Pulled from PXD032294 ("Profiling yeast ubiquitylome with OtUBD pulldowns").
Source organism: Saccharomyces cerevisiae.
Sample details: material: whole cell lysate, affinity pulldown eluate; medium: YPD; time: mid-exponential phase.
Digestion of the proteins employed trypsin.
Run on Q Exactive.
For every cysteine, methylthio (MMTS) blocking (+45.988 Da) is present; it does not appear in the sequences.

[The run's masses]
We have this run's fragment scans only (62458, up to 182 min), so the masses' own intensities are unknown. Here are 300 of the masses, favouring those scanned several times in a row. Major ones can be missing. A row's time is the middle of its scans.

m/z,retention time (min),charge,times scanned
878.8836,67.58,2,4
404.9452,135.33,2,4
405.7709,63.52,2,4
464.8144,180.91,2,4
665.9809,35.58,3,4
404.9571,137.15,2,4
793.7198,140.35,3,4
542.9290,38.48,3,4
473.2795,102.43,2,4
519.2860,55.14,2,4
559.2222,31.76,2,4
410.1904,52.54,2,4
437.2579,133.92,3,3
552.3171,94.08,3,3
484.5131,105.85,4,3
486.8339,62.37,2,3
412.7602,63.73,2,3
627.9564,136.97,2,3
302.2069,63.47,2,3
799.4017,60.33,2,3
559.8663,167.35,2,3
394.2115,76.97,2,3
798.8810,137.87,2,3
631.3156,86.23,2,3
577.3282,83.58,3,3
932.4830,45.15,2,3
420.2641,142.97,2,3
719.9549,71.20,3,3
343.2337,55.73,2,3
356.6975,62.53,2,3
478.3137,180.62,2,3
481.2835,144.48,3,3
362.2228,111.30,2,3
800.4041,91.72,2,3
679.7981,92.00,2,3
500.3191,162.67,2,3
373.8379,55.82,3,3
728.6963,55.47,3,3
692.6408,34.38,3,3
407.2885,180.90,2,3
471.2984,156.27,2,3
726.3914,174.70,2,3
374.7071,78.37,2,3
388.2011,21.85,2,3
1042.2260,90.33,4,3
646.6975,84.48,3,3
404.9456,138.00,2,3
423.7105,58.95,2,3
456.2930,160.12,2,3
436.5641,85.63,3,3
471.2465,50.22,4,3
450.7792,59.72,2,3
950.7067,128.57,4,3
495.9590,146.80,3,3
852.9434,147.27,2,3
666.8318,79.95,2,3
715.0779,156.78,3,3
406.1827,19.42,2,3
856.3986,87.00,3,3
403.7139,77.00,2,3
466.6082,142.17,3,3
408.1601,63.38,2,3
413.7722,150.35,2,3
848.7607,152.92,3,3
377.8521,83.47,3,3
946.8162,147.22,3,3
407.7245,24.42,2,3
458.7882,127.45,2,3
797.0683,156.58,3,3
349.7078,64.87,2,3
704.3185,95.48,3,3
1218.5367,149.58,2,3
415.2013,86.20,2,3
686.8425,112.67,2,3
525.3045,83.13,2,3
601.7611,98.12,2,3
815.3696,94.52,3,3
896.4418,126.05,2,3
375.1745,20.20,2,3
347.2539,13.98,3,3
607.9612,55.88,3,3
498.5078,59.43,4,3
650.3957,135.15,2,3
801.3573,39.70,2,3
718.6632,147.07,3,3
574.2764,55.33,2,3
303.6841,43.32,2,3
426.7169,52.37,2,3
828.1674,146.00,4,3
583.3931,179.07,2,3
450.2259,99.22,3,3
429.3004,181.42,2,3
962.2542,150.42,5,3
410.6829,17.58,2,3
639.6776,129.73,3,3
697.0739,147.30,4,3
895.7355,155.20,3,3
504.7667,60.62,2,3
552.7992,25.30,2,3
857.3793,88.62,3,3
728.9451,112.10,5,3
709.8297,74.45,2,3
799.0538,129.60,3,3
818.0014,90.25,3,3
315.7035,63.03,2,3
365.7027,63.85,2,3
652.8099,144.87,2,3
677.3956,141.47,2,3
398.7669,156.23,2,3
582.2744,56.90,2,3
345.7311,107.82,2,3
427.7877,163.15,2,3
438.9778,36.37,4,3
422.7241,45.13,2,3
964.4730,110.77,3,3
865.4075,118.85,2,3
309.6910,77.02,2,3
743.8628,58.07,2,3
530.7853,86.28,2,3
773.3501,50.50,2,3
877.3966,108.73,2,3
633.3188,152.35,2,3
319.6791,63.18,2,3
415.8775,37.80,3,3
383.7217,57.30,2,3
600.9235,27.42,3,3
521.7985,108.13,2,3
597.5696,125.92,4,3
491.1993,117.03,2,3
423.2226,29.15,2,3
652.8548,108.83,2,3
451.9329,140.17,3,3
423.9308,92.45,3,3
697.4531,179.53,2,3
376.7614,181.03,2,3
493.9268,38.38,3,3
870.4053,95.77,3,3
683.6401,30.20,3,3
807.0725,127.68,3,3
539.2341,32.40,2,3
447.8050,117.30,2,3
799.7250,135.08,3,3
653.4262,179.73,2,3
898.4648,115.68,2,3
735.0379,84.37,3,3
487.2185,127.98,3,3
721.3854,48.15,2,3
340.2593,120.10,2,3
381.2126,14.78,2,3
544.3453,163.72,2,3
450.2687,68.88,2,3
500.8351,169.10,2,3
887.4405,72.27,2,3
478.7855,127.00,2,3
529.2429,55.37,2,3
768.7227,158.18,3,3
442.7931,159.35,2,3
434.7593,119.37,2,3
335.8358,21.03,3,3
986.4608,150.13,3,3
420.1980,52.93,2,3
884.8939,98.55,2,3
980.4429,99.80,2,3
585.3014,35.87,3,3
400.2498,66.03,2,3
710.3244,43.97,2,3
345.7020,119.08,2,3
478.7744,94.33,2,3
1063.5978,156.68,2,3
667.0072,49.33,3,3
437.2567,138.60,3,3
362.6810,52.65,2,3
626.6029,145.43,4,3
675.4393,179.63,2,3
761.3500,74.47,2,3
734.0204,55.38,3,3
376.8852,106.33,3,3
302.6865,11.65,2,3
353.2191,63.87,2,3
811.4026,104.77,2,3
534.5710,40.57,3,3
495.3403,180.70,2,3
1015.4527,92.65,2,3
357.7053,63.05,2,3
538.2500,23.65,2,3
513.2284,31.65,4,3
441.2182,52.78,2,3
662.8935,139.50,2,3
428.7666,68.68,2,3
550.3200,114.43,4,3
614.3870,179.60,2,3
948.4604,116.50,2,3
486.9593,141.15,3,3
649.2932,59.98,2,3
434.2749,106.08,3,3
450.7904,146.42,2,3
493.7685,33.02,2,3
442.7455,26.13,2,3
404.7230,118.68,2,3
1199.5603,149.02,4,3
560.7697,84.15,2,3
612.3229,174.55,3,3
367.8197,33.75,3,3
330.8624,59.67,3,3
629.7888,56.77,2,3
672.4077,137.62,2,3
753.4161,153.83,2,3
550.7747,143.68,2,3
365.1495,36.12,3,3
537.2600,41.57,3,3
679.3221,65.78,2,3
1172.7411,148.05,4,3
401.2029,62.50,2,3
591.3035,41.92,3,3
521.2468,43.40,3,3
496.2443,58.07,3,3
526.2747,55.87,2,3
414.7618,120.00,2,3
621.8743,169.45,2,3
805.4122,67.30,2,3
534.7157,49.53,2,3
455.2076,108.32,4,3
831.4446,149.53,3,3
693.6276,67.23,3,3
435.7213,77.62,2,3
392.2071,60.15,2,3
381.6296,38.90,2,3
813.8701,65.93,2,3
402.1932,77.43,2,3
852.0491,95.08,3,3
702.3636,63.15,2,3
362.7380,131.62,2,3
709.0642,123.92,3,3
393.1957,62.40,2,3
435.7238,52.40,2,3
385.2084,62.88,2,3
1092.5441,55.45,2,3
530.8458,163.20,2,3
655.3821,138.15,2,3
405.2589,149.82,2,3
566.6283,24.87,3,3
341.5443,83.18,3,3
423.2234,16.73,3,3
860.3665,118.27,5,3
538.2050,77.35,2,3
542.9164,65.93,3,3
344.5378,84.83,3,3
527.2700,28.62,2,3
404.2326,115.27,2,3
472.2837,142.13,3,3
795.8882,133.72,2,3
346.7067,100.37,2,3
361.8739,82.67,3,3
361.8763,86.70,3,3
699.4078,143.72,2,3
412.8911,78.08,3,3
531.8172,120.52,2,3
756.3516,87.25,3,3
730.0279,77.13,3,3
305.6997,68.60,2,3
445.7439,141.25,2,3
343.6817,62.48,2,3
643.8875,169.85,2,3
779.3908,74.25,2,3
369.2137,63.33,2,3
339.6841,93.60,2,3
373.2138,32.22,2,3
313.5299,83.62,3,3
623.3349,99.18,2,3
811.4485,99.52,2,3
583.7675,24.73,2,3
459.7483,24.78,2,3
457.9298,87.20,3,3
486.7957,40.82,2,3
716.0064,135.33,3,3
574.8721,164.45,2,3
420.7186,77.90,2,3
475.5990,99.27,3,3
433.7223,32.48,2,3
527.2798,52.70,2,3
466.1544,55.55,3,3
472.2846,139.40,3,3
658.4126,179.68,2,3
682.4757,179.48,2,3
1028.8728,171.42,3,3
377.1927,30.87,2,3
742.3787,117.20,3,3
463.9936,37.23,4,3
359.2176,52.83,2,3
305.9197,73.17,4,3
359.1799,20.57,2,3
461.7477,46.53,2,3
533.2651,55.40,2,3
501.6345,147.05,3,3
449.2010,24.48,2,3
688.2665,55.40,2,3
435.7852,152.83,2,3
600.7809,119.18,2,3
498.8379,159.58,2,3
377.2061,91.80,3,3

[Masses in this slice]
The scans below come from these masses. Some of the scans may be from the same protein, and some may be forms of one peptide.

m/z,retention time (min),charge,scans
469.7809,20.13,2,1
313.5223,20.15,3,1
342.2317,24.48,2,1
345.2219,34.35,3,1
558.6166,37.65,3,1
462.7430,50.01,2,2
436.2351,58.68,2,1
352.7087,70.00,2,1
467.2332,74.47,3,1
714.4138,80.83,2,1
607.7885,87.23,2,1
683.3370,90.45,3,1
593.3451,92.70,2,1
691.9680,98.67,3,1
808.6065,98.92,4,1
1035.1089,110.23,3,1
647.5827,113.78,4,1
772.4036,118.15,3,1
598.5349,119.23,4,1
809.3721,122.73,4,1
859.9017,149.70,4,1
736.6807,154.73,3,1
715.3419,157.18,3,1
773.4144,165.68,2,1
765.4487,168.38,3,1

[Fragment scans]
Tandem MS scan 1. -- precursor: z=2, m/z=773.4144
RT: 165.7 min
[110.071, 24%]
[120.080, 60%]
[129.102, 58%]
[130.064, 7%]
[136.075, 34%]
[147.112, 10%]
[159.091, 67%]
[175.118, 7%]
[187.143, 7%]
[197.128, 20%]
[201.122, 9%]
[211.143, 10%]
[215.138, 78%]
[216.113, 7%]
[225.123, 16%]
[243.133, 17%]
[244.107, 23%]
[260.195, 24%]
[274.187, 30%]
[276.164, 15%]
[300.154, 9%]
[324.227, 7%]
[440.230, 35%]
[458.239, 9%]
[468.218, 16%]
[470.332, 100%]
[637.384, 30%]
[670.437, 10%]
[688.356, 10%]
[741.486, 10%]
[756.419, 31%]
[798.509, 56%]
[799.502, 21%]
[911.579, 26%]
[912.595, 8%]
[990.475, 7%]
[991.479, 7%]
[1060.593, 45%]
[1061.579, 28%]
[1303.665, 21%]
Possible identities: {"EIGWCLGASLPLLK": "firm"}
Annotation:
[110.071, 24%] unassigned
[120.080, 60%] unassigned
[129.102, 58%] y1-H2O
[130.064, 7%] unassigned
[136.075, 34%] unassigned
[147.112, 10%] y1
[159.091, 67%] imm W
[175.118, 7%] unassigned
[187.143, 7%] unassigned
[197.128, 20%] unassigned
[201.122, 9%] SL internal
[211.143, 10%] LP internal
[215.138, 78%] a2
[216.113, 7%] GW-CO internal
[225.123, 16%] b2-H2O
[243.133, 17%] b2
[244.107, 23%] GW internal
[260.195, 24%] y2
[274.187, 30%] unassigned
[276.164, 15%] unassigned
[300.154, 9%] b3
[324.227, 7%] LPL internal
[440.230, 35%] unassigned
[458.239, 9%] unassigned
[468.218, 16%] b4-H2O
[470.332, 100%] y4
[637.384, 30%] unassigned
[670.437, 10%] y6
[688.356, 10%] unassigned
[741.486, 10%] y7
[756.419, 31%] unassigned
[798.509, 56%] y8
[799.502, 21%] unassigned
[911.579, 26%] y9
[912.595, 8%] unassigned
[990.475, 7%] unassigned
[991.479, 7%] unassigned
[1060.593, 45%] y10
[1061.579, 28%] unassigned
[1303.665, 21%] y12

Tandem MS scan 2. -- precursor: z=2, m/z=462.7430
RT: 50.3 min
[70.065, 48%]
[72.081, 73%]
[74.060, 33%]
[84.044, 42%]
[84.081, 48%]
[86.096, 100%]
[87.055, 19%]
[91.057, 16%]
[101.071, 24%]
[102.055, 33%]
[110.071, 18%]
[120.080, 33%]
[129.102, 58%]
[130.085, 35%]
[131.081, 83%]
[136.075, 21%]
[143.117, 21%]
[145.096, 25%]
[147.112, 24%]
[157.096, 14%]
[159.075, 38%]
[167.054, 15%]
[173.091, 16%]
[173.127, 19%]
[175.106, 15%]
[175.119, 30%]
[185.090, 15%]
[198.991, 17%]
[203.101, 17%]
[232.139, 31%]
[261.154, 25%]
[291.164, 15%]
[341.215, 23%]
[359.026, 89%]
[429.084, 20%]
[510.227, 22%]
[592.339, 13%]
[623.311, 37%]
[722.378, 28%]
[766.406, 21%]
Possible identities: {"SASSFAINK": "firm"}
Annotation:
[70.065, 48%] unassigned
[72.081, 73%] unassigned
[74.060, 33%] unassigned
[84.044, 42%] unassigned
[84.081, 48%] imm K-NH3
[86.096, 100%] imm L/I
[87.055, 19%] imm N
[91.057, 16%] unassigned
[101.071, 24%] unassigned
[102.055, 33%] unassigned
[110.071, 18%] unassigned
[120.080, 33%] imm F
[129.102, 58%] y1-H2O
[130.085, 35%] y1-NH3
[131.081, 83%] a2
[136.075, 21%] unassigned
[143.117, 21%] unassigned
[145.096, 25%] unassigned
[147.112, 24%] y1
[157.096, 14%] unassigned
[159.075, 38%] b2
[167.054, 15%] unassigned
[173.091, 16%] unassigned
[173.127, 19%] unassigned
[175.106, 15%] unassigned
[175.119, 30%] unassigned
[185.090, 15%] unassigned
[198.991, 17%] unassigned
[203.101, 17%] unassigned
[232.139, 31%] unassigned
[261.154, 25%] y2
[291.164, 15%] unassigned
[341.215, 23%] unassigned
[359.026, 89%] unassigned
[429.084, 20%] unassigned
[510.227, 22%] unassigned
[592.339, 13%] y5
[623.311, 37%] unassigned
[722.378, 28%] unassigned
[766.406, 21%] y7

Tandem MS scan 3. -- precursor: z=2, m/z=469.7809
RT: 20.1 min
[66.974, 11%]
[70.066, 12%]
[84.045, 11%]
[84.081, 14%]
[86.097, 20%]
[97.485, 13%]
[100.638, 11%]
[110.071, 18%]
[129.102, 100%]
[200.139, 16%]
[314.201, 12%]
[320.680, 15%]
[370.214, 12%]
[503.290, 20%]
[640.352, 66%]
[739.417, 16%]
Possible identities: {"AKVHGSLAR": "good"}
Annotation:
[66.974, 11%] unassigned
[70.066, 12%] unassigned
[84.045, 11%] unassigned
[84.081, 14%] imm K-NH3
[86.097, 20%] imm L/I
[97.485, 13%] unassigned
[100.638, 11%] unassigned
[110.071, 18%] imm H
[129.102, 100%] unassigned
[200.139, 16%] b2
[314.201, 12%] unassigned
[320.680, 15%] y6^2
[370.214, 12%] y7^2
[503.290, 20%] y5
[640.352, 66%] y6
[739.417, 16%] y7

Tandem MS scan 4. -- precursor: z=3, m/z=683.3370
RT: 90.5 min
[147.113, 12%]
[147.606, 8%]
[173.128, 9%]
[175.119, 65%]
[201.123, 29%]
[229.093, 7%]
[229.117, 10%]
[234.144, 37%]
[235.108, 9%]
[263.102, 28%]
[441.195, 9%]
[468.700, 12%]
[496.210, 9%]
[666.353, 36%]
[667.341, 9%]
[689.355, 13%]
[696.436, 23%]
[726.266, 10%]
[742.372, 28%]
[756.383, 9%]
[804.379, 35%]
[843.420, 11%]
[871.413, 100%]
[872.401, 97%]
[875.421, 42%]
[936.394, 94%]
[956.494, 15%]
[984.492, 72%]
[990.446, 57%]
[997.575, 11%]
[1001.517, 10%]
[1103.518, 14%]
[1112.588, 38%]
Possible identities: {"DLRVEEEIKPLDDM(ox)DSK": "good"}
Annotation:
[147.113, 12%] y1
[147.606, 8%] unassigned
[173.128, 9%] unassigned
[175.119, 65%] unassigned
[201.123, 29%] a2
[229.093, 7%] unassigned
[229.117, 10%] b2
[234.144, 37%] y2
[235.108, 9%] unassigned
[263.102, 28%] unassigned
[441.195, 9%] PLDD internal
[468.700, 12%] y8^2
[496.210, 9%] y4
[666.353, 36%] unassigned
[667.341, 9%] unassigned
[689.355, 13%] unassigned
[696.436, 23%] unassigned
[726.266, 10%] y6
[742.372, 28%] b6
[756.383, 9%] unassigned
[804.379, 35%] unassigned
[843.420, 11%] a7
[871.413, 100%] b7
[872.401, 97%] y8-CH4SO
[875.421, 42%] unassigned
[936.394, 94%] y8
[956.494, 15%] unassigned
[984.492, 72%] b8
[990.446, 57%] unassigned
[997.575, 11%] unassigned
[1001.517, 10%] unassigned
[1103.518, 14%] unassigned
[1112.588, 38%] b9

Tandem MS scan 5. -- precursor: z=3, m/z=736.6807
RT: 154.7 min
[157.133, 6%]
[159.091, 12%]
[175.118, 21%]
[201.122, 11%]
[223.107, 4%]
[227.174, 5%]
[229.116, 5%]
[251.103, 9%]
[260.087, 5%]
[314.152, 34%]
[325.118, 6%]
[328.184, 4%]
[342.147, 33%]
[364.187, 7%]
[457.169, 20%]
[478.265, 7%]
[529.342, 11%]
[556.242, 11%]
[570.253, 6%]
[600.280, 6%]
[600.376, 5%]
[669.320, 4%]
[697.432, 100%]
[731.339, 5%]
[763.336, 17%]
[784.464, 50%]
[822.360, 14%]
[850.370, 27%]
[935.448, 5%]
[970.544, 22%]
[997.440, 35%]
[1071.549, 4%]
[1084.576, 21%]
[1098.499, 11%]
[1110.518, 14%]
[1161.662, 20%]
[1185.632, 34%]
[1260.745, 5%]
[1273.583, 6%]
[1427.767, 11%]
Possible identities: {"TFKESNDIYIFSYFYDR": "firm"}
Annotation:
[157.133, 6%] unassigned
[159.091, 12%] unassigned
[175.118, 21%] y1
[201.122, 11%] unassigned
[223.107, 4%] unassigned
[227.174, 5%] unassigned
[229.116, 5%] unassigned
[251.103, 9%] unassigned
[260.087, 5%] unassigned
[314.152, 34%] unassigned
[325.118, 6%] unassigned
[328.184, 4%] unassigned
[342.147, 33%] unassigned
[364.187, 7%] unassigned
[457.169, 20%] unassigned
[478.265, 7%] unassigned
[529.342, 11%] unassigned
[556.242, 11%] unassigned
[570.253, 6%] unassigned
[600.280, 6%] y4
[600.376, 5%] unassigned
[669.320, 4%] unassigned
[697.432, 100%] unassigned
[731.339, 5%] unassigned
[763.336, 17%] y5
[784.464, 50%] unassigned
[822.360, 14%] b7
[850.370, 27%] y6
[935.448, 5%] b8
[970.544, 22%] unassigned
[997.440, 35%] y7
[1071.549, 4%] unassigned
[1084.576, 21%] unassigned
[1098.499, 11%] b9
[1110.518, 14%] y8
[1161.662, 20%] unassigned
[1185.632, 34%] unassigned
[1260.745, 5%] unassigned
[1273.583, 6%] y9
[1427.767, 11%] unassigned

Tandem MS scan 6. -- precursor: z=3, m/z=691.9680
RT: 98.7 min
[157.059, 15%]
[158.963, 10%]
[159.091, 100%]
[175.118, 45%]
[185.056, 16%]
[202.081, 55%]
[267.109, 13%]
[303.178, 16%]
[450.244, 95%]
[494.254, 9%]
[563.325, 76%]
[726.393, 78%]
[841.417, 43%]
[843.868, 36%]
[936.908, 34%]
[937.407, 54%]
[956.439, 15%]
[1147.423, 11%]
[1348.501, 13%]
Possible identities: {"SNWTERDDNDDYLFQR": "firm"}
Annotation:
[157.059, 15%] unassigned
[158.963, 10%] unassigned
[159.091, 100%] imm W
[175.118, 45%] y1
[185.056, 16%] b2-NH3
[202.081, 55%] b2
[267.109, 13%] unassigned
[303.178, 16%] y2
[450.244, 95%] y3
[494.254, 9%] unassigned
[563.325, 76%] y4
[726.393, 78%] y5
[841.417, 43%] y6
[843.868, 36%] y13^2
[936.908, 34%] y14^2
[937.407, 54%] y14^2 13C
[956.439, 15%] y7
[1147.423, 11%] unassigned
[1348.501, 13%] b11

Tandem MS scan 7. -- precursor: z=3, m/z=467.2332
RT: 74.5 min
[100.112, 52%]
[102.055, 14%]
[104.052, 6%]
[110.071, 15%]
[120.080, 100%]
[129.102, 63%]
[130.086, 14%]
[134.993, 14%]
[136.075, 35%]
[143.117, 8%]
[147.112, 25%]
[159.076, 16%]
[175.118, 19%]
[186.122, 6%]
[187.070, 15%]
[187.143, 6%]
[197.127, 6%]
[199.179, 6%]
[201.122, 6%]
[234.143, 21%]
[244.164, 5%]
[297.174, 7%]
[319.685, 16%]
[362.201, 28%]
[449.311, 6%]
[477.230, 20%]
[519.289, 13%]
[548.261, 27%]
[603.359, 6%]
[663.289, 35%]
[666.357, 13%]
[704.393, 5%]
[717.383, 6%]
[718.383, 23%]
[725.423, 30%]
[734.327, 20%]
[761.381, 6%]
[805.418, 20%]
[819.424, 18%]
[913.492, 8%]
Possible identities: {"GKYGLFADADGASK": "firm"}
Annotation:
[100.112, 52%] unassigned
[102.055, 14%] unassigned
[104.052, 6%] unassigned
[110.071, 15%] unassigned
[120.080, 100%] imm F
[129.102, 63%] y1-H2O
[130.086, 14%] y1-NH3
[134.993, 14%] unassigned
[136.075, 35%] imm Y
[143.117, 8%] unassigned
[147.112, 25%] y1
[159.076, 16%] AS internal
[175.118, 19%] unassigned
[186.122, 6%] b2
[187.070, 15%] AD internal
[187.143, 6%] unassigned
[197.127, 6%] unassigned
[199.179, 6%] unassigned
[201.122, 6%] unassigned
[234.143, 21%] y2
[244.164, 5%] unassigned
[297.174, 7%] unassigned
[319.685, 16%] unassigned
[362.201, 28%] y4
[449.311, 6%] unassigned
[477.230, 20%] y5
[519.289, 13%] b5
[548.261, 27%] y6
[603.359, 6%] unassigned
[663.289, 35%] y7
[666.357, 13%] b6
[704.393, 5%] unassigned
[717.383, 6%] unassigned
[718.383, 23%] unassigned
[725.423, 30%] unassigned
[734.327, 20%] y8
[761.381, 6%] unassigned
[805.418, 20%] unassigned
[819.424, 18%] unassigned
[913.492, 8%] unassigned

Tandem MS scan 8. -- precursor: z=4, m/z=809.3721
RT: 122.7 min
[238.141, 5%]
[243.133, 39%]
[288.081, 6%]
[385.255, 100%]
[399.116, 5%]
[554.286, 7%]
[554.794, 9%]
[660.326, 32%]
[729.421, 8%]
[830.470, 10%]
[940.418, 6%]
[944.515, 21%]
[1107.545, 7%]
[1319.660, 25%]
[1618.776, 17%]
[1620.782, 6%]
Possible identities: {"LEDDGETTGFFFKEPSDPDYNTTKDPLR": "good"}
Annotation:
[238.141, 5%] unassigned
[243.133, 39%] b2
[288.081, 6%] DDG internal
[385.255, 100%] y3
[399.116, 5%] unassigned
[554.286, 7%] y9^2
[554.794, 9%] unassigned
[660.326, 32%] y11^2
[729.421, 8%] y6
[830.470, 10%] y7
[940.418, 6%] unassigned
[944.515, 21%] y8
[1107.545, 7%] unassigned
[1319.660, 25%] y11
[1618.776, 17%] y14
[1620.782, 6%] unassigned

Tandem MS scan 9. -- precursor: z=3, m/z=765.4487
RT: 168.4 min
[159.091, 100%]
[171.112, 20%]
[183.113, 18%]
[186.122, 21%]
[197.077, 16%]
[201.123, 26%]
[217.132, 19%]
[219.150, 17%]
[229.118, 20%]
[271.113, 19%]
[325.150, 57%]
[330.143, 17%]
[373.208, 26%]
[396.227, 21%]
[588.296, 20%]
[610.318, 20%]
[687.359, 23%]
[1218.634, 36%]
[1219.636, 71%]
Possible identities: unassigned

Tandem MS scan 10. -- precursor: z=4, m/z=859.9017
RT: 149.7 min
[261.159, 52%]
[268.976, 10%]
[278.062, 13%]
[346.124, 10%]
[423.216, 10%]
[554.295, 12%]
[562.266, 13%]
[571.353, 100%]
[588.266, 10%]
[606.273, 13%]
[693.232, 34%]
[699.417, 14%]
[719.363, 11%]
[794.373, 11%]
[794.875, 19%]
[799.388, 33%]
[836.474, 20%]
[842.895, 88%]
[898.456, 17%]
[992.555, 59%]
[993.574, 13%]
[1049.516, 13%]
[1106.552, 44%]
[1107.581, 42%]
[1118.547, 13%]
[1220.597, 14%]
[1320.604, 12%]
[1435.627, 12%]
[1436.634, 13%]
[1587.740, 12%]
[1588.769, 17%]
Possible identities: {"FLTDEILNKDAQCQSPPCSFN(deam)GVHQPSLVR": "good"}
Annotation:
[261.159, 52%] b2
[268.976, 10%] unassigned
[278.062, 13%] QC internal
[346.124, 10%] TDE internal
[423.216, 10%] unassigned
[554.295, 12%] y10^2
[562.266, 13%] y15^3
[571.353, 100%] y5
[588.266, 10%] b5-H2O
[606.273, 13%] b5
[693.232, 34%] PPCSFN(deam) internal
[699.417, 14%] y6
[719.363, 11%] b6
[794.373, 11%] y14^2
[794.875, 19%] y14^2 13C
[799.388, 33%] unassigned
[836.474, 20%] y7
[842.895, 88%] y15^2
[898.456, 17%] unassigned
[992.555, 59%] y9
[993.574, 13%] unassigned
[1049.516, 13%] unassigned
[1106.552, 44%] unassigned
[1107.581, 42%] y10
[1118.547, 13%] unassigned
[1220.597, 14%] unassigned
[1320.604, 12%] unassigned
[1435.627, 12%] unassigned
[1436.634, 13%] unassigned
[1587.740, 12%] y14
[1588.769, 17%] unassigned

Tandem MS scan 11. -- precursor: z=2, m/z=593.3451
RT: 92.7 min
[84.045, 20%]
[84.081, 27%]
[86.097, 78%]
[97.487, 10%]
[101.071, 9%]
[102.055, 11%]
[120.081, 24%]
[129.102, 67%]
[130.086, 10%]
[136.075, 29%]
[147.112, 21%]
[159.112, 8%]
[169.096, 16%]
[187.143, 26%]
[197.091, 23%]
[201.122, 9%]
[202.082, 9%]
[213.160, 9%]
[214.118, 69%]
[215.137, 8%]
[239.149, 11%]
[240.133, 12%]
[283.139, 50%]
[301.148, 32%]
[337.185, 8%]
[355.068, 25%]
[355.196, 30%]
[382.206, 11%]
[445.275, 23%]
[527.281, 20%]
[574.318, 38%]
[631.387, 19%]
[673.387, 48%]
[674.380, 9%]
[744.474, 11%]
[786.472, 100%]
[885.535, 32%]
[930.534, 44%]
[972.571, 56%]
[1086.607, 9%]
Possible identities: {"VNSVLVENALK": "firm"}
Annotation:
[84.045, 20%] imm E-H2O
[84.081, 27%] imm K-NH3
[86.097, 78%] imm L/I
[97.487, 10%] unassigned
[101.071, 9%] unassigned
[102.055, 11%] imm E
[120.081, 24%] unassigned
[129.102, 67%] y1-H2O
[130.086, 10%] y1-NH3
[136.075, 29%] unassigned
[147.112, 21%] y1
[159.112, 8%] unassigned
[169.096, 16%] unassigned
[187.143, 26%] unassigned
[197.091, 23%] b2-NH3
[201.122, 9%] unassigned
[202.082, 9%] NS internal
[213.160, 9%] VL internal
[214.118, 69%] b2
[215.137, 8%] unassigned
[239.149, 11%] unassigned
[240.133, 12%] unassigned
[283.139, 50%] b3-H2O
[301.148, 32%] b3
[337.185, 8%] unassigned
[355.068, 25%] unassigned
[355.196, 30%] unassigned
[382.206, 11%] b4-H2O
[445.275, 23%] y4
[527.281, 20%] unassigned
[574.318, 38%] y5
[631.387, 19%] unassigned
[673.387, 48%] y6
[674.380, 9%] unassigned
[744.474, 11%] unassigned
[786.472, 100%] y7
[885.535, 32%] y8
[930.534, 44%] unassigned
[972.571, 56%] y9
[1086.607, 9%] y10

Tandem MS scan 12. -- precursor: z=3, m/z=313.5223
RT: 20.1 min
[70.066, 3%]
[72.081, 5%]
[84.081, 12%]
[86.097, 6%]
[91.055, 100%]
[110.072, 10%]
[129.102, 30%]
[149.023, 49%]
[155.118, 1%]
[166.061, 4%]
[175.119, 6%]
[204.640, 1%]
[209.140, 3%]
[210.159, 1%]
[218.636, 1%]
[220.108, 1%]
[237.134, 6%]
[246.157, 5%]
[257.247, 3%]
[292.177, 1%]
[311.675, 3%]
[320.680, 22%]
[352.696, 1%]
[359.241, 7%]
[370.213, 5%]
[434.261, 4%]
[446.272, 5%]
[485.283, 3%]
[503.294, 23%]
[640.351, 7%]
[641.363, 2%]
The same neutral mass as scan 3, in a different charge state and at about the same time. Recurring here: scan 3's y5, y6, y6^2 and y7^2.
Possible identities: {"AKVHGSLAR": "firm"}
Annotation:
[70.066, 3%] unassigned
[72.081, 5%] imm V
[84.081, 12%] imm K-NH3
[86.097, 6%] imm L/I
[91.055, 100%] unassigned
[110.072, 10%] imm H
[129.102, 30%] unassigned
[149.023, 49%] unassigned
[155.118, 1%] unassigned
[166.061, 4%] unassigned
[175.119, 6%] y1
[204.640, 1%] unassigned
[209.140, 3%] unassigned
[210.159, 1%] unassigned
[218.636, 1%] b4^2
[220.108, 1%] unassigned
[237.134, 6%] unassigned
[246.157, 5%] y2
[257.247, 3%] unassigned
[292.177, 1%] unassigned
[311.675, 3%] y6-H2O^2
[320.680, 22%] y6^2
[352.696, 1%] unassigned
[359.241, 7%] y3
[370.213, 5%] y7^2
[434.261, 4%] y8^2
[446.272, 5%] y4
[485.283, 3%] y5-H2O
[503.294, 23%] y5
[640.351, 7%] y6
[641.363, 2%] unassigned

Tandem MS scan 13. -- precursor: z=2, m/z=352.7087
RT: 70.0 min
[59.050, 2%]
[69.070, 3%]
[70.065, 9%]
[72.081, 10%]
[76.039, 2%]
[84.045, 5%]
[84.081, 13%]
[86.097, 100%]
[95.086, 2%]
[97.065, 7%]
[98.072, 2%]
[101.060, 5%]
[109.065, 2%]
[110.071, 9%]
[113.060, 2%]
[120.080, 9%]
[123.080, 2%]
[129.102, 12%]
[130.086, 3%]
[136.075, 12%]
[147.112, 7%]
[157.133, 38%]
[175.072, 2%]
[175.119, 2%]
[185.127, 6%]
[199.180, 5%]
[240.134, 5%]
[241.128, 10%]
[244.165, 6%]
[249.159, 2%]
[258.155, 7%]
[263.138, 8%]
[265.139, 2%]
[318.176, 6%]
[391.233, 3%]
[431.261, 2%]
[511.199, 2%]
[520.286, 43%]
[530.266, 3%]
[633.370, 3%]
Possible identities: unknown

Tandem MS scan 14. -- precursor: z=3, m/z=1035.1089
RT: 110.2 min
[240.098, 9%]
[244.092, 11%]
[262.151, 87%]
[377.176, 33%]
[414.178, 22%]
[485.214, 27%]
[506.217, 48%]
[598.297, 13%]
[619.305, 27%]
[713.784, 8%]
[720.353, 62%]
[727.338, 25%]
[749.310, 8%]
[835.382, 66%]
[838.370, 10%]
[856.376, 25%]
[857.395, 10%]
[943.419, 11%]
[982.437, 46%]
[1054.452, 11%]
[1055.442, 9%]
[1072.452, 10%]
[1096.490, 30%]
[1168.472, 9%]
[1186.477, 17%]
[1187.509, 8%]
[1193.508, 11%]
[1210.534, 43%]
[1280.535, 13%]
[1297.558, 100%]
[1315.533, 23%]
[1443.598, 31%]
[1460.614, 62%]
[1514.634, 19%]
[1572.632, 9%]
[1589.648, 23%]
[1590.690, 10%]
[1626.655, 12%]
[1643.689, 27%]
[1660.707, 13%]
Possible identities: {"EFHALEESENEQAEYSNNFDTIEDSR": "firm"}
Annotation:
[240.098, 9%] unassigned
[244.092, 11%] EN internal
[262.151, 87%] y2
[377.176, 33%] y3
[414.178, 22%] b3
[485.214, 27%] b4
[506.217, 48%] y4
[598.297, 13%] b5
[619.305, 27%] y5
[713.784, 8%] b12-NH3^2
[720.353, 62%] y6
[727.338, 25%] b6
[749.310, 8%] b13-NH3^2
[835.382, 66%] y7
[838.370, 10%] b7-H2O
[856.376, 25%] b7
[857.395, 10%] unassigned
[943.419, 11%] b8
[982.437, 46%] y8
[1054.452, 11%] b9-H2O
[1055.442, 9%] unassigned
[1072.452, 10%] b9
[1096.490, 30%] y9
[1168.472, 9%] b10-H2O
[1186.477, 17%] unassigned
[1187.509, 8%] unassigned
[1193.508, 11%] y10-NH3
[1210.534, 43%] y10
[1280.535, 13%] y11-NH3
[1297.558, 100%] y11
[1315.533, 23%] b11
[1443.598, 31%] b12
[1460.614, 62%] y12
[1514.634, 19%] b13
[1572.632, 9%] y13-NH3
[1589.648, 23%] y13
[1590.690, 10%] unassigned
[1626.655, 12%] b14-NH3
[1643.689, 27%] b14
[1660.707, 13%] y14

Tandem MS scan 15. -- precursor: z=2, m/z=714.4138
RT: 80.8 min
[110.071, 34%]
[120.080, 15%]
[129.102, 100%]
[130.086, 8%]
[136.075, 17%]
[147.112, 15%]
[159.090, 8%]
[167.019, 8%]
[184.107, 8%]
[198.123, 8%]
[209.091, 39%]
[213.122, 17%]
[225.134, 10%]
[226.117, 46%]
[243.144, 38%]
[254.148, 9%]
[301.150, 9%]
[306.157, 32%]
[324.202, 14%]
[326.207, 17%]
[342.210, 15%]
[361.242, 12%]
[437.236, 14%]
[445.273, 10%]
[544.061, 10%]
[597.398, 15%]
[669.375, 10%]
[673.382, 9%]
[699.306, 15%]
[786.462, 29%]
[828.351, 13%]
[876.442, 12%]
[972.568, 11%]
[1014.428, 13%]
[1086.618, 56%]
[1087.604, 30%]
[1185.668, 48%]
Against scan 11, the neutral mass is about 242.14 Da heavier. Recurring here: that scan's y1, y4, y6, y7, y9 and y10.
Possible identities: {"NKVNSVLVENALK": "firm"}
Annotation:
[110.071, 34%] unassigned
[120.080, 15%] unassigned
[129.102, 100%] y1-H2O
[130.086, 8%] y1-NH3
[136.075, 17%] unassigned
[147.112, 15%] y1
[159.090, 8%] unassigned
[167.019, 8%] unassigned
[184.107, 8%] unassigned
[198.123, 8%] unassigned
[209.091, 39%] unassigned
[213.122, 17%] unassigned
[225.134, 10%] b2-H2O
[226.117, 46%] b2-NH3
[243.144, 38%] b2
[254.148, 9%] unassigned
[301.150, 9%] VNS internal
[306.157, 32%] unassigned
[324.202, 14%] b3-H2O
[326.207, 17%] unassigned
[342.210, 15%] b3
[361.242, 12%] unassigned
[437.236, 14%] unassigned
[445.273, 10%] y4
[544.061, 10%] unassigned
[597.398, 15%] unassigned
[669.375, 10%] unassigned
[673.382, 9%] y6
[699.306, 15%] unassigned
[786.462, 29%] y7
[828.351, 13%] unassigned
[876.442, 12%] unassigned
[972.568, 11%] y9
[1014.428, 13%] unassigned
[1086.618, 56%] y10
[1087.604, 30%] unassigned
[1185.668, 48%] y11

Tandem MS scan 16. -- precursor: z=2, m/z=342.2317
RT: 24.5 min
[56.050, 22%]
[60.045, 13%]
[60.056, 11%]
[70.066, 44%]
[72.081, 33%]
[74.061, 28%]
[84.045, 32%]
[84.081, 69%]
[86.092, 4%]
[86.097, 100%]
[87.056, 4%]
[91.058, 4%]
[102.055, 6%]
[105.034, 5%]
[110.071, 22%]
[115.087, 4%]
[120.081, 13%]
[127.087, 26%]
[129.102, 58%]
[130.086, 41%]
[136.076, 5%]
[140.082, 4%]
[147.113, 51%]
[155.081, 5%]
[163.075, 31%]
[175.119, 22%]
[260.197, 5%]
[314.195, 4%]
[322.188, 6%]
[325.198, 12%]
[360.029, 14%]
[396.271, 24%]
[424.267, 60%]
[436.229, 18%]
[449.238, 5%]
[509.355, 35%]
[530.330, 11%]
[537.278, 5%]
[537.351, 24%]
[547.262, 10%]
Possible identities: no peptide assigned

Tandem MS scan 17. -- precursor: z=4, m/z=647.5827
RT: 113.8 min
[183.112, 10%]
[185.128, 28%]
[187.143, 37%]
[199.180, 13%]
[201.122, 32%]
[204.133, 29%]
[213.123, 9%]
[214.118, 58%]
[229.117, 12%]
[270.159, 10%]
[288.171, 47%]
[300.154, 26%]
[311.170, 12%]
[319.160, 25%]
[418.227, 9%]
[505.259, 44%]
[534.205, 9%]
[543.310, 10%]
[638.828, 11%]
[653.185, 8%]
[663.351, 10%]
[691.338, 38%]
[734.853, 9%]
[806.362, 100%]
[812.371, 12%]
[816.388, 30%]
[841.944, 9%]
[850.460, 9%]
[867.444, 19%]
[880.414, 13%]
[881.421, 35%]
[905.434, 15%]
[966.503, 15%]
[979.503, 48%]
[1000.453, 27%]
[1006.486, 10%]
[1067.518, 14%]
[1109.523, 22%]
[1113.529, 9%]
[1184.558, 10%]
Possible identities: {"KLSVDLPGHKDEVYTVDWSVDGK": "good"}
Annotation:
[183.112, 10%] unassigned
[185.128, 28%] unassigned
[187.143, 37%] unassigned
[199.180, 13%] unassigned
[201.122, 32%] unassigned
[204.133, 29%] y2
[213.123, 9%] unassigned
[214.118, 58%] unassigned
[229.117, 12%] unassigned
[270.159, 10%] unassigned
[288.171, 47%] unassigned
[300.154, 26%] unassigned
[311.170, 12%] unassigned
[319.160, 25%] y3
[418.227, 9%] y4
[505.259, 44%] y5
[534.205, 9%] unassigned
[543.310, 10%] b5
[638.828, 11%] unassigned
[653.185, 8%] unassigned
[663.351, 10%] unassigned
[691.338, 38%] y6
[734.853, 9%] unassigned
[806.362, 100%] y7
[812.371, 12%] y14-NH3^2
[816.388, 30%] unassigned
[841.944, 9%] b15^2
[850.460, 9%] unassigned
[867.444, 19%] unassigned
[880.414, 13%] y15-H2O^2
[881.421, 35%] unassigned
[905.434, 15%] y8
[966.503, 15%] unassigned
[979.503, 48%] unassigned
[1000.453, 27%] unassigned
[1006.486, 10%] y9
[1067.518, 14%] unassigned
[1109.523, 22%] unassigned
[1113.529, 9%] unassigned
[1184.558, 10%] unassigned

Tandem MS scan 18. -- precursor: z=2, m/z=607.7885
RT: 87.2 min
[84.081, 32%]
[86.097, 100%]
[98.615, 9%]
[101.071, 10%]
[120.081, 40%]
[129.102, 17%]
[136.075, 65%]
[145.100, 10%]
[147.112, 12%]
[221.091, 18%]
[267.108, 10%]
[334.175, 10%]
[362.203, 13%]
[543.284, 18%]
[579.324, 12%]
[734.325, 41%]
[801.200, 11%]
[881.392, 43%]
Against scan 7, the neutral mass is about 185.12 Da lighter. Shared peaks include that scan's y1, y4 and y8. Moved by the same mass: that scan's b5 to 334.175 (b3 here).
Possible identities: {"YGLFADADGASK": "good"}
Annotation:
[84.081, 32%] imm K-NH3
[86.097, 100%] imm L/I
[98.615, 9%] unassigned
[101.071, 10%] unassigned
[120.081, 40%] imm F
[129.102, 17%] y1-H2O
[136.075, 65%] imm Y
[145.100, 10%] unassigned
[147.112, 12%] y1
[221.091, 18%] b2
[267.108, 10%] unassigned
[334.175, 10%] b3
[362.203, 13%] y4
[543.284, 18%] unassigned
[579.324, 12%] unassigned
[734.325, 41%] y8
[801.200, 11%] unassigned
[881.392, 43%] y9

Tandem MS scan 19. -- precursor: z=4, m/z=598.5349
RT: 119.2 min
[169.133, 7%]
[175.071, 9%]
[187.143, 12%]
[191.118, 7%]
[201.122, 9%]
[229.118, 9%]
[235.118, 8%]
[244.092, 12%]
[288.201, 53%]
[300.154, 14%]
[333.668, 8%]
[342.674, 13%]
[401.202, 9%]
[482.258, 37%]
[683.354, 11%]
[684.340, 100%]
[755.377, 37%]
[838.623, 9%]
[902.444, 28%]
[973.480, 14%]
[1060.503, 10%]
Possible identities: {"SSSAIAGHGSTILCSAFAPHTSSR": "good"}
Annotation:
[169.133, 7%] unassigned
[175.071, 9%] b2
[187.143, 12%] unassigned
[191.118, 7%] unassigned
[201.122, 9%] unassigned
[229.118, 9%] unassigned
[235.118, 8%] PH internal
[244.092, 12%] b3-H2O
[288.201, 53%] unassigned
[300.154, 14%] unassigned
[333.668, 8%] y6-H2O^2
[342.674, 13%] y6^2
[401.202, 9%] unassigned
[482.258, 37%] unassigned
[683.354, 11%] unassigned
[684.340, 100%] y6
[755.377, 37%] y7
[838.623, 9%] unassigned
[902.444, 28%] y8
[973.480, 14%] y9
[1060.503, 10%] y10

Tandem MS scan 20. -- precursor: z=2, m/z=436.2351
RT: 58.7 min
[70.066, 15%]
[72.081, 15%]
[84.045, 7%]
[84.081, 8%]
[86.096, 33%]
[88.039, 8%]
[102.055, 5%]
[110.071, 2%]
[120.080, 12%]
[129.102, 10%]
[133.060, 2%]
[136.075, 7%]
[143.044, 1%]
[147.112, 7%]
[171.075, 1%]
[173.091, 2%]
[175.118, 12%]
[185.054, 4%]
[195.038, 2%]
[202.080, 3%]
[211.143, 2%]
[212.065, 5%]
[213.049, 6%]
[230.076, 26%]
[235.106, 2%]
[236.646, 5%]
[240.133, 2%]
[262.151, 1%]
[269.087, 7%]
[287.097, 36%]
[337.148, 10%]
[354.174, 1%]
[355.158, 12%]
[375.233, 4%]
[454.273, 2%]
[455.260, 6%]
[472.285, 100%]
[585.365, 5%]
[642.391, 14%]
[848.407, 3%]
Possible identities: {"DNGLPLSR": "firm"}
Annotation:
[70.066, 15%] imm P
[72.081, 15%] unassigned
[84.045, 7%] unassigned
[84.081, 8%] unassigned
[86.096, 33%] imm L/I
[88.039, 8%] a1
[102.055, 5%] unassigned
[110.071, 2%] unassigned
[120.080, 12%] unassigned
[129.102, 10%] unassigned
[133.060, 2%] unassigned
[136.075, 7%] unassigned
[143.044, 1%] unassigned
[147.112, 7%] unassigned
[171.075, 1%] unassigned
[173.091, 2%] unassigned
[175.118, 12%] y1
[185.054, 4%] unassigned
[195.038, 2%] unassigned
[202.080, 3%] a2
[211.143, 2%] LP internal
[212.065, 5%] b2-H2O
[213.049, 6%] b2-NH3
[230.076, 26%] b2
[235.106, 2%] unassigned
[236.646, 5%] y4^2
[240.133, 2%] unassigned
[262.151, 1%] y2
[269.087, 7%] b3-H2O
[287.097, 36%] b3
[337.148, 10%] unassigned
[354.174, 1%] unassigned
[355.158, 12%] unassigned
[375.233, 4%] y3
[454.273, 2%] y4-H2O
[455.260, 6%] y4-NH3
[472.285, 100%] y4
[585.365, 5%] y5
[642.391, 14%] y6
[848.407, 3%] unassigned

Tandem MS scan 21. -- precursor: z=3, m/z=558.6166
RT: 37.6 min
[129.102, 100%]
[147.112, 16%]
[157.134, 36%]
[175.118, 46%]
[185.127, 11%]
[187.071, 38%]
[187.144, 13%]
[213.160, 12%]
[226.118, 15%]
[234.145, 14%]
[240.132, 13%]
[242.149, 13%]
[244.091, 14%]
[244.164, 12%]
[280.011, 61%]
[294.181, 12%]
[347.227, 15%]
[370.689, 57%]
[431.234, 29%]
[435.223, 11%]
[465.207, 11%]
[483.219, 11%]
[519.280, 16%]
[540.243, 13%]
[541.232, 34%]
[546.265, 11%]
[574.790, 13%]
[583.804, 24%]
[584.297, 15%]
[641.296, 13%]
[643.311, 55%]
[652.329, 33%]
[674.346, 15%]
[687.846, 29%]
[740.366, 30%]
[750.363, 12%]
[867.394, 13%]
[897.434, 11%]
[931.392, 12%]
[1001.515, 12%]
Possible identities: {"EGIAHETPEEIHRR": "good"}
Annotation:
[129.102, 100%] unassigned
[147.112, 16%] unassigned
[157.134, 36%] unassigned
[175.118, 46%] y1
[185.127, 11%] unassigned
[187.071, 38%] b2
[187.144, 13%] unassigned
[213.160, 12%] unassigned
[226.118, 15%] unassigned
[234.145, 14%] unassigned
[240.132, 13%] unassigned
[242.149, 13%] GIA internal
[244.091, 14%] unassigned
[244.164, 12%] unassigned
[280.011, 61%] unassigned
[294.181, 12%] unassigned
[347.227, 15%] unassigned
[370.689, 57%] unassigned
[431.234, 29%] unassigned
[435.223, 11%] unassigned
[465.207, 11%] HETP internal
[483.219, 11%] unassigned
[519.280, 16%] y8^2
[540.243, 13%] unassigned
[541.232, 34%] unassigned
[546.265, 11%] unassigned
[574.790, 13%] y9-H2O^2
[583.804, 24%] y9^2
[584.297, 15%] unassigned
[641.296, 13%] unassigned
[643.311, 55%] unassigned
[652.329, 33%] y10^2
[674.346, 15%] unassigned
[687.846, 29%] y11^2
[740.366, 30%] unassigned
[750.363, 12%] b13^2
[867.394, 13%] unassigned
[897.434, 11%] unassigned
[931.392, 12%] unassigned
[1001.515, 12%] unassigned

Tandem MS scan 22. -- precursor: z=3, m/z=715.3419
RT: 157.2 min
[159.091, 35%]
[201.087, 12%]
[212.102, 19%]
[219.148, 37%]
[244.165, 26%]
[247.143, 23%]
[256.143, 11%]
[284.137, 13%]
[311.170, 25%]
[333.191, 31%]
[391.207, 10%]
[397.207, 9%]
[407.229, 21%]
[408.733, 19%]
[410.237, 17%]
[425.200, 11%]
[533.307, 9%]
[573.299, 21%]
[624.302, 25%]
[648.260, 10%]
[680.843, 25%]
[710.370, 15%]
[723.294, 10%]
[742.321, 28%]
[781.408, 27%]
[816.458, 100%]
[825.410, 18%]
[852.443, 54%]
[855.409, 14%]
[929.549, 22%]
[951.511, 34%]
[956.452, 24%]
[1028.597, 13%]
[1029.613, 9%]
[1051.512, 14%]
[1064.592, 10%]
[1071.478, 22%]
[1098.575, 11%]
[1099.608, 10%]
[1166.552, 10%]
Possible identities: no confident match

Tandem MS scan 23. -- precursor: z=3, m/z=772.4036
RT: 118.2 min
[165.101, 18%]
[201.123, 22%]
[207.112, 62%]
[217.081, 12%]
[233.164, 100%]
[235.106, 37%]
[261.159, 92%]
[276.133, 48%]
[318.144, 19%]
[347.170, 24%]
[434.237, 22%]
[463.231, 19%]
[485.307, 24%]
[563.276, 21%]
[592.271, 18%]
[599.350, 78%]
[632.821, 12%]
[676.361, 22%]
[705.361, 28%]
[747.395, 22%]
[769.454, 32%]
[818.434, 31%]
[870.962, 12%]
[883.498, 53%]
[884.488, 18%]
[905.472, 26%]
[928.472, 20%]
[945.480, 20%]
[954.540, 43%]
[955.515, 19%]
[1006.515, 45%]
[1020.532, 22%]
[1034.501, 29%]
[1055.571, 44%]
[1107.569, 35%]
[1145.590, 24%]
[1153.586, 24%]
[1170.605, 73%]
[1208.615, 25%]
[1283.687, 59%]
Possible identities: {"FQALDTGDNVGGALRVPGAISEK": "good"}
Annotation:
[165.101, 18%] unassigned
[201.123, 22%] unassigned
[207.112, 62%] unassigned
[217.081, 12%] unassigned
[233.164, 100%] unassigned
[235.106, 37%] unassigned
[261.159, 92%] unassigned
[276.133, 48%] b2
[318.144, 19%] unassigned
[347.170, 24%] b3
[434.237, 22%] unassigned
[463.231, 19%] unassigned
[485.307, 24%] unassigned
[563.276, 21%] unassigned
[592.271, 18%] unassigned
[599.350, 78%] y12^2
[632.821, 12%] unassigned
[676.361, 22%] unassigned
[705.361, 28%] unassigned
[747.395, 22%] unassigned
[769.454, 32%] unassigned
[818.434, 31%] unassigned
[870.962, 12%] y18^2
[883.498, 53%] unassigned
[884.488, 18%] unassigned
[905.472, 26%] unassigned
[928.472, 20%] y19^2
[945.480, 20%] unassigned
[954.540, 43%] unassigned
[955.515, 19%] unassigned
[1006.515, 45%] unassigned
[1020.532, 22%] b21^2
[1034.501, 29%] unassigned
[1055.571, 44%] unassigned
[1107.569, 35%] unassigned
[1145.590, 24%] unassigned
[1153.586, 24%] unassigned
[1170.605, 73%] unassigned
[1208.615, 25%] unassigned
[1283.687, 59%] unassigned
Probably co-isolated: SFTTTTTVLENMAK [z=2] - b2 235.106, y4 463.231, y5 592.271, y6 705.361, y8 905.472, y9 1006.515, y10 1107.569, y11 1208.615

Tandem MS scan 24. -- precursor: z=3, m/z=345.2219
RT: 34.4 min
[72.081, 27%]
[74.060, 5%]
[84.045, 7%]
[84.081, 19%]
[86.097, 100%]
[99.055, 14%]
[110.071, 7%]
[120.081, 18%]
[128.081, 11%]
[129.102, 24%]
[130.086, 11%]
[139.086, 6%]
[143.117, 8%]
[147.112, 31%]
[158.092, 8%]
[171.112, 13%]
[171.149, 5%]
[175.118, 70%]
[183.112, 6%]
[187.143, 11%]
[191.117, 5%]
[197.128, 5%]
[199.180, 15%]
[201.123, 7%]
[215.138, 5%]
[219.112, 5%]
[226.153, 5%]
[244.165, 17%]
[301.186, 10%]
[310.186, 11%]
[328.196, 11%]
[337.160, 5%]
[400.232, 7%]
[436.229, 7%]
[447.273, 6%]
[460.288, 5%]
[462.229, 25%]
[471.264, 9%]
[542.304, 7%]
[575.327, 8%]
Possible identities: {"HQAVLLKPK": "good"}
Annotation:
[72.081, 27%] imm V
[74.060, 5%] y1^2
[84.045, 7%] imm Q-NH3
[84.081, 19%] imm K-NH3
[86.097, 100%] imm L/I
[99.055, 14%] unassigned
[110.071, 7%] imm H
[120.081, 18%] unassigned
[128.081, 11%] unassigned
[129.102, 24%] y1-H2O
[130.086, 11%] y1-NH3
[139.086, 6%] unassigned
[143.117, 8%] unassigned
[147.112, 31%] y1
[158.092, 8%] unassigned
[171.112, 13%] unassigned
[171.149, 5%] unassigned
[175.118, 70%] unassigned
[183.112, 6%] unassigned
[187.143, 11%] unassigned
[191.117, 5%] unassigned
[197.128, 5%] unassigned
[199.180, 15%] unassigned
[201.123, 7%] unassigned
[215.138, 5%] unassigned
[219.112, 5%] unassigned
[226.153, 5%] y2-H2O
[244.165, 17%] y2
[301.186, 10%] unassigned
[310.186, 11%] unassigned
[328.196, 11%] unassigned
[337.160, 5%] b3
[400.232, 7%] unassigned
[436.229, 7%] b4
[447.273, 6%] unassigned
[460.288, 5%] unassigned
[462.229, 25%] unassigned
[471.264, 9%] unassigned
[542.304, 7%] unassigned
[575.327, 8%] unassigned

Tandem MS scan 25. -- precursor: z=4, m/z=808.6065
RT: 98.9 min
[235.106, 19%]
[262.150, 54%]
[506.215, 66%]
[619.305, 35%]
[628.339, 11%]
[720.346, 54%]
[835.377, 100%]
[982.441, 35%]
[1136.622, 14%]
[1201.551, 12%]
Compared with scan 14, this peptide measures about 128.09 Da heavier. Shared peaks include that scan's y2, y4, y5, y6, y7 and y8.
Possible identities: {"KEFHALEESENEQAEYSNNFDTIEDSR": "tentative"}
Annotation:
[235.106, 19%] unassigned
[262.150, 54%] y2
[506.215, 66%] y4
[619.305, 35%] y5
[628.339, 11%] unassigned
[720.346, 54%] y6
[835.377, 100%] y7
[982.441, 35%] y8
[1136.622, 14%] unassigned
[1201.551, 12%] unassigned

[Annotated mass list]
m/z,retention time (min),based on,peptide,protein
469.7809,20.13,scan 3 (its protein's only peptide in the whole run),AKVHGSLAR,RPS30A (rests on one peptide)
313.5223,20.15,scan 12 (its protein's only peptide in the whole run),AKVHGSLAR,RPS30A (rests on one peptide)
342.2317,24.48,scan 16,unknown,-
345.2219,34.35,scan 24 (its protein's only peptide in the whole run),HQAVLLKPK,SEN54 (rests on one peptide)
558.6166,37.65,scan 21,EGIAHETPEEIHRR,UTP21
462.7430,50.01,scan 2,SASSFAINK,SEC18
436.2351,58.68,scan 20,DNGLPLSR,HNM1
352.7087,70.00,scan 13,unknown,-
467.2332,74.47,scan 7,GKYGLFADADGASK,ALG5
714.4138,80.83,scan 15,NKVNSVLVENALK,GDA1
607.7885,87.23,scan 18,YGLFADADGASK,ALG5
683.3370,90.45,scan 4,DLRVEEEIKPLDDM(ox)DSK,HNM1
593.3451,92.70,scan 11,VNSVLVENALK,GDA1
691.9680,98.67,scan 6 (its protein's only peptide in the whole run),SNWTERDDNDDYLFQR,ASI2 (rests on one peptide)
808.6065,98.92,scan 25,KEFHALEESENEQAEYSNNFDTIEDSR (uncertain),"HNM1, if the peptide is right"
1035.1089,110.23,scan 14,EFHALEESENEQAEYSNNFDTIEDSR,HNM1
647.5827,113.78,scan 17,KLSVDLPGHKDEVYTVDWSVDGK,RSA4
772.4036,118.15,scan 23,FQALDTGDNVGGALRVPGAISEK,RSA4
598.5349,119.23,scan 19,SSSAIAGHGSTILCSAFAPHTSSR,RSA4
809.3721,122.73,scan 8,LEDDGETTGFFFKEPSDPDYNTTKDPLR,ALG11
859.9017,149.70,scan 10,FLTDEILNKDAQCQSPPCSFN(deam)GVHQPSLVR,GDA1
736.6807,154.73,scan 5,TFKESNDIYIFSYFYDR,GDA1
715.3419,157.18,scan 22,unknown,-
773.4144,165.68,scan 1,EIGWCLGASLPLLK,GDA1
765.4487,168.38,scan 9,unknown,-

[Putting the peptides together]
- Scans 1, 5, 10, 11 and 15: 5 peptides of Guanosine-diphosphatase (GDA1, P32621). These scans cover residues 298-310, 366-412 and 494-507 of its 518 residues.
- Scans 4, 14 and 20: 3 peptides of Choline transporter (HNM1, P19807). These scans cover residues 27-43, 377-384 and 517-542 of its 563 residues. Scan 25 may belong here too.
- Scans 7 and 18: 2 peptides of Dolichyl-phosphate beta-glucosyltransferase (ALG5, P40350). These scans cover residues 163-176 of its 334 residues.
- Scans 17, 19 and 23: 3 peptides of Ribosome assembly protein 4 (RSA4, P25382). These scans cover residues 36-58, 135-158 and 477-499 of its 515 residues.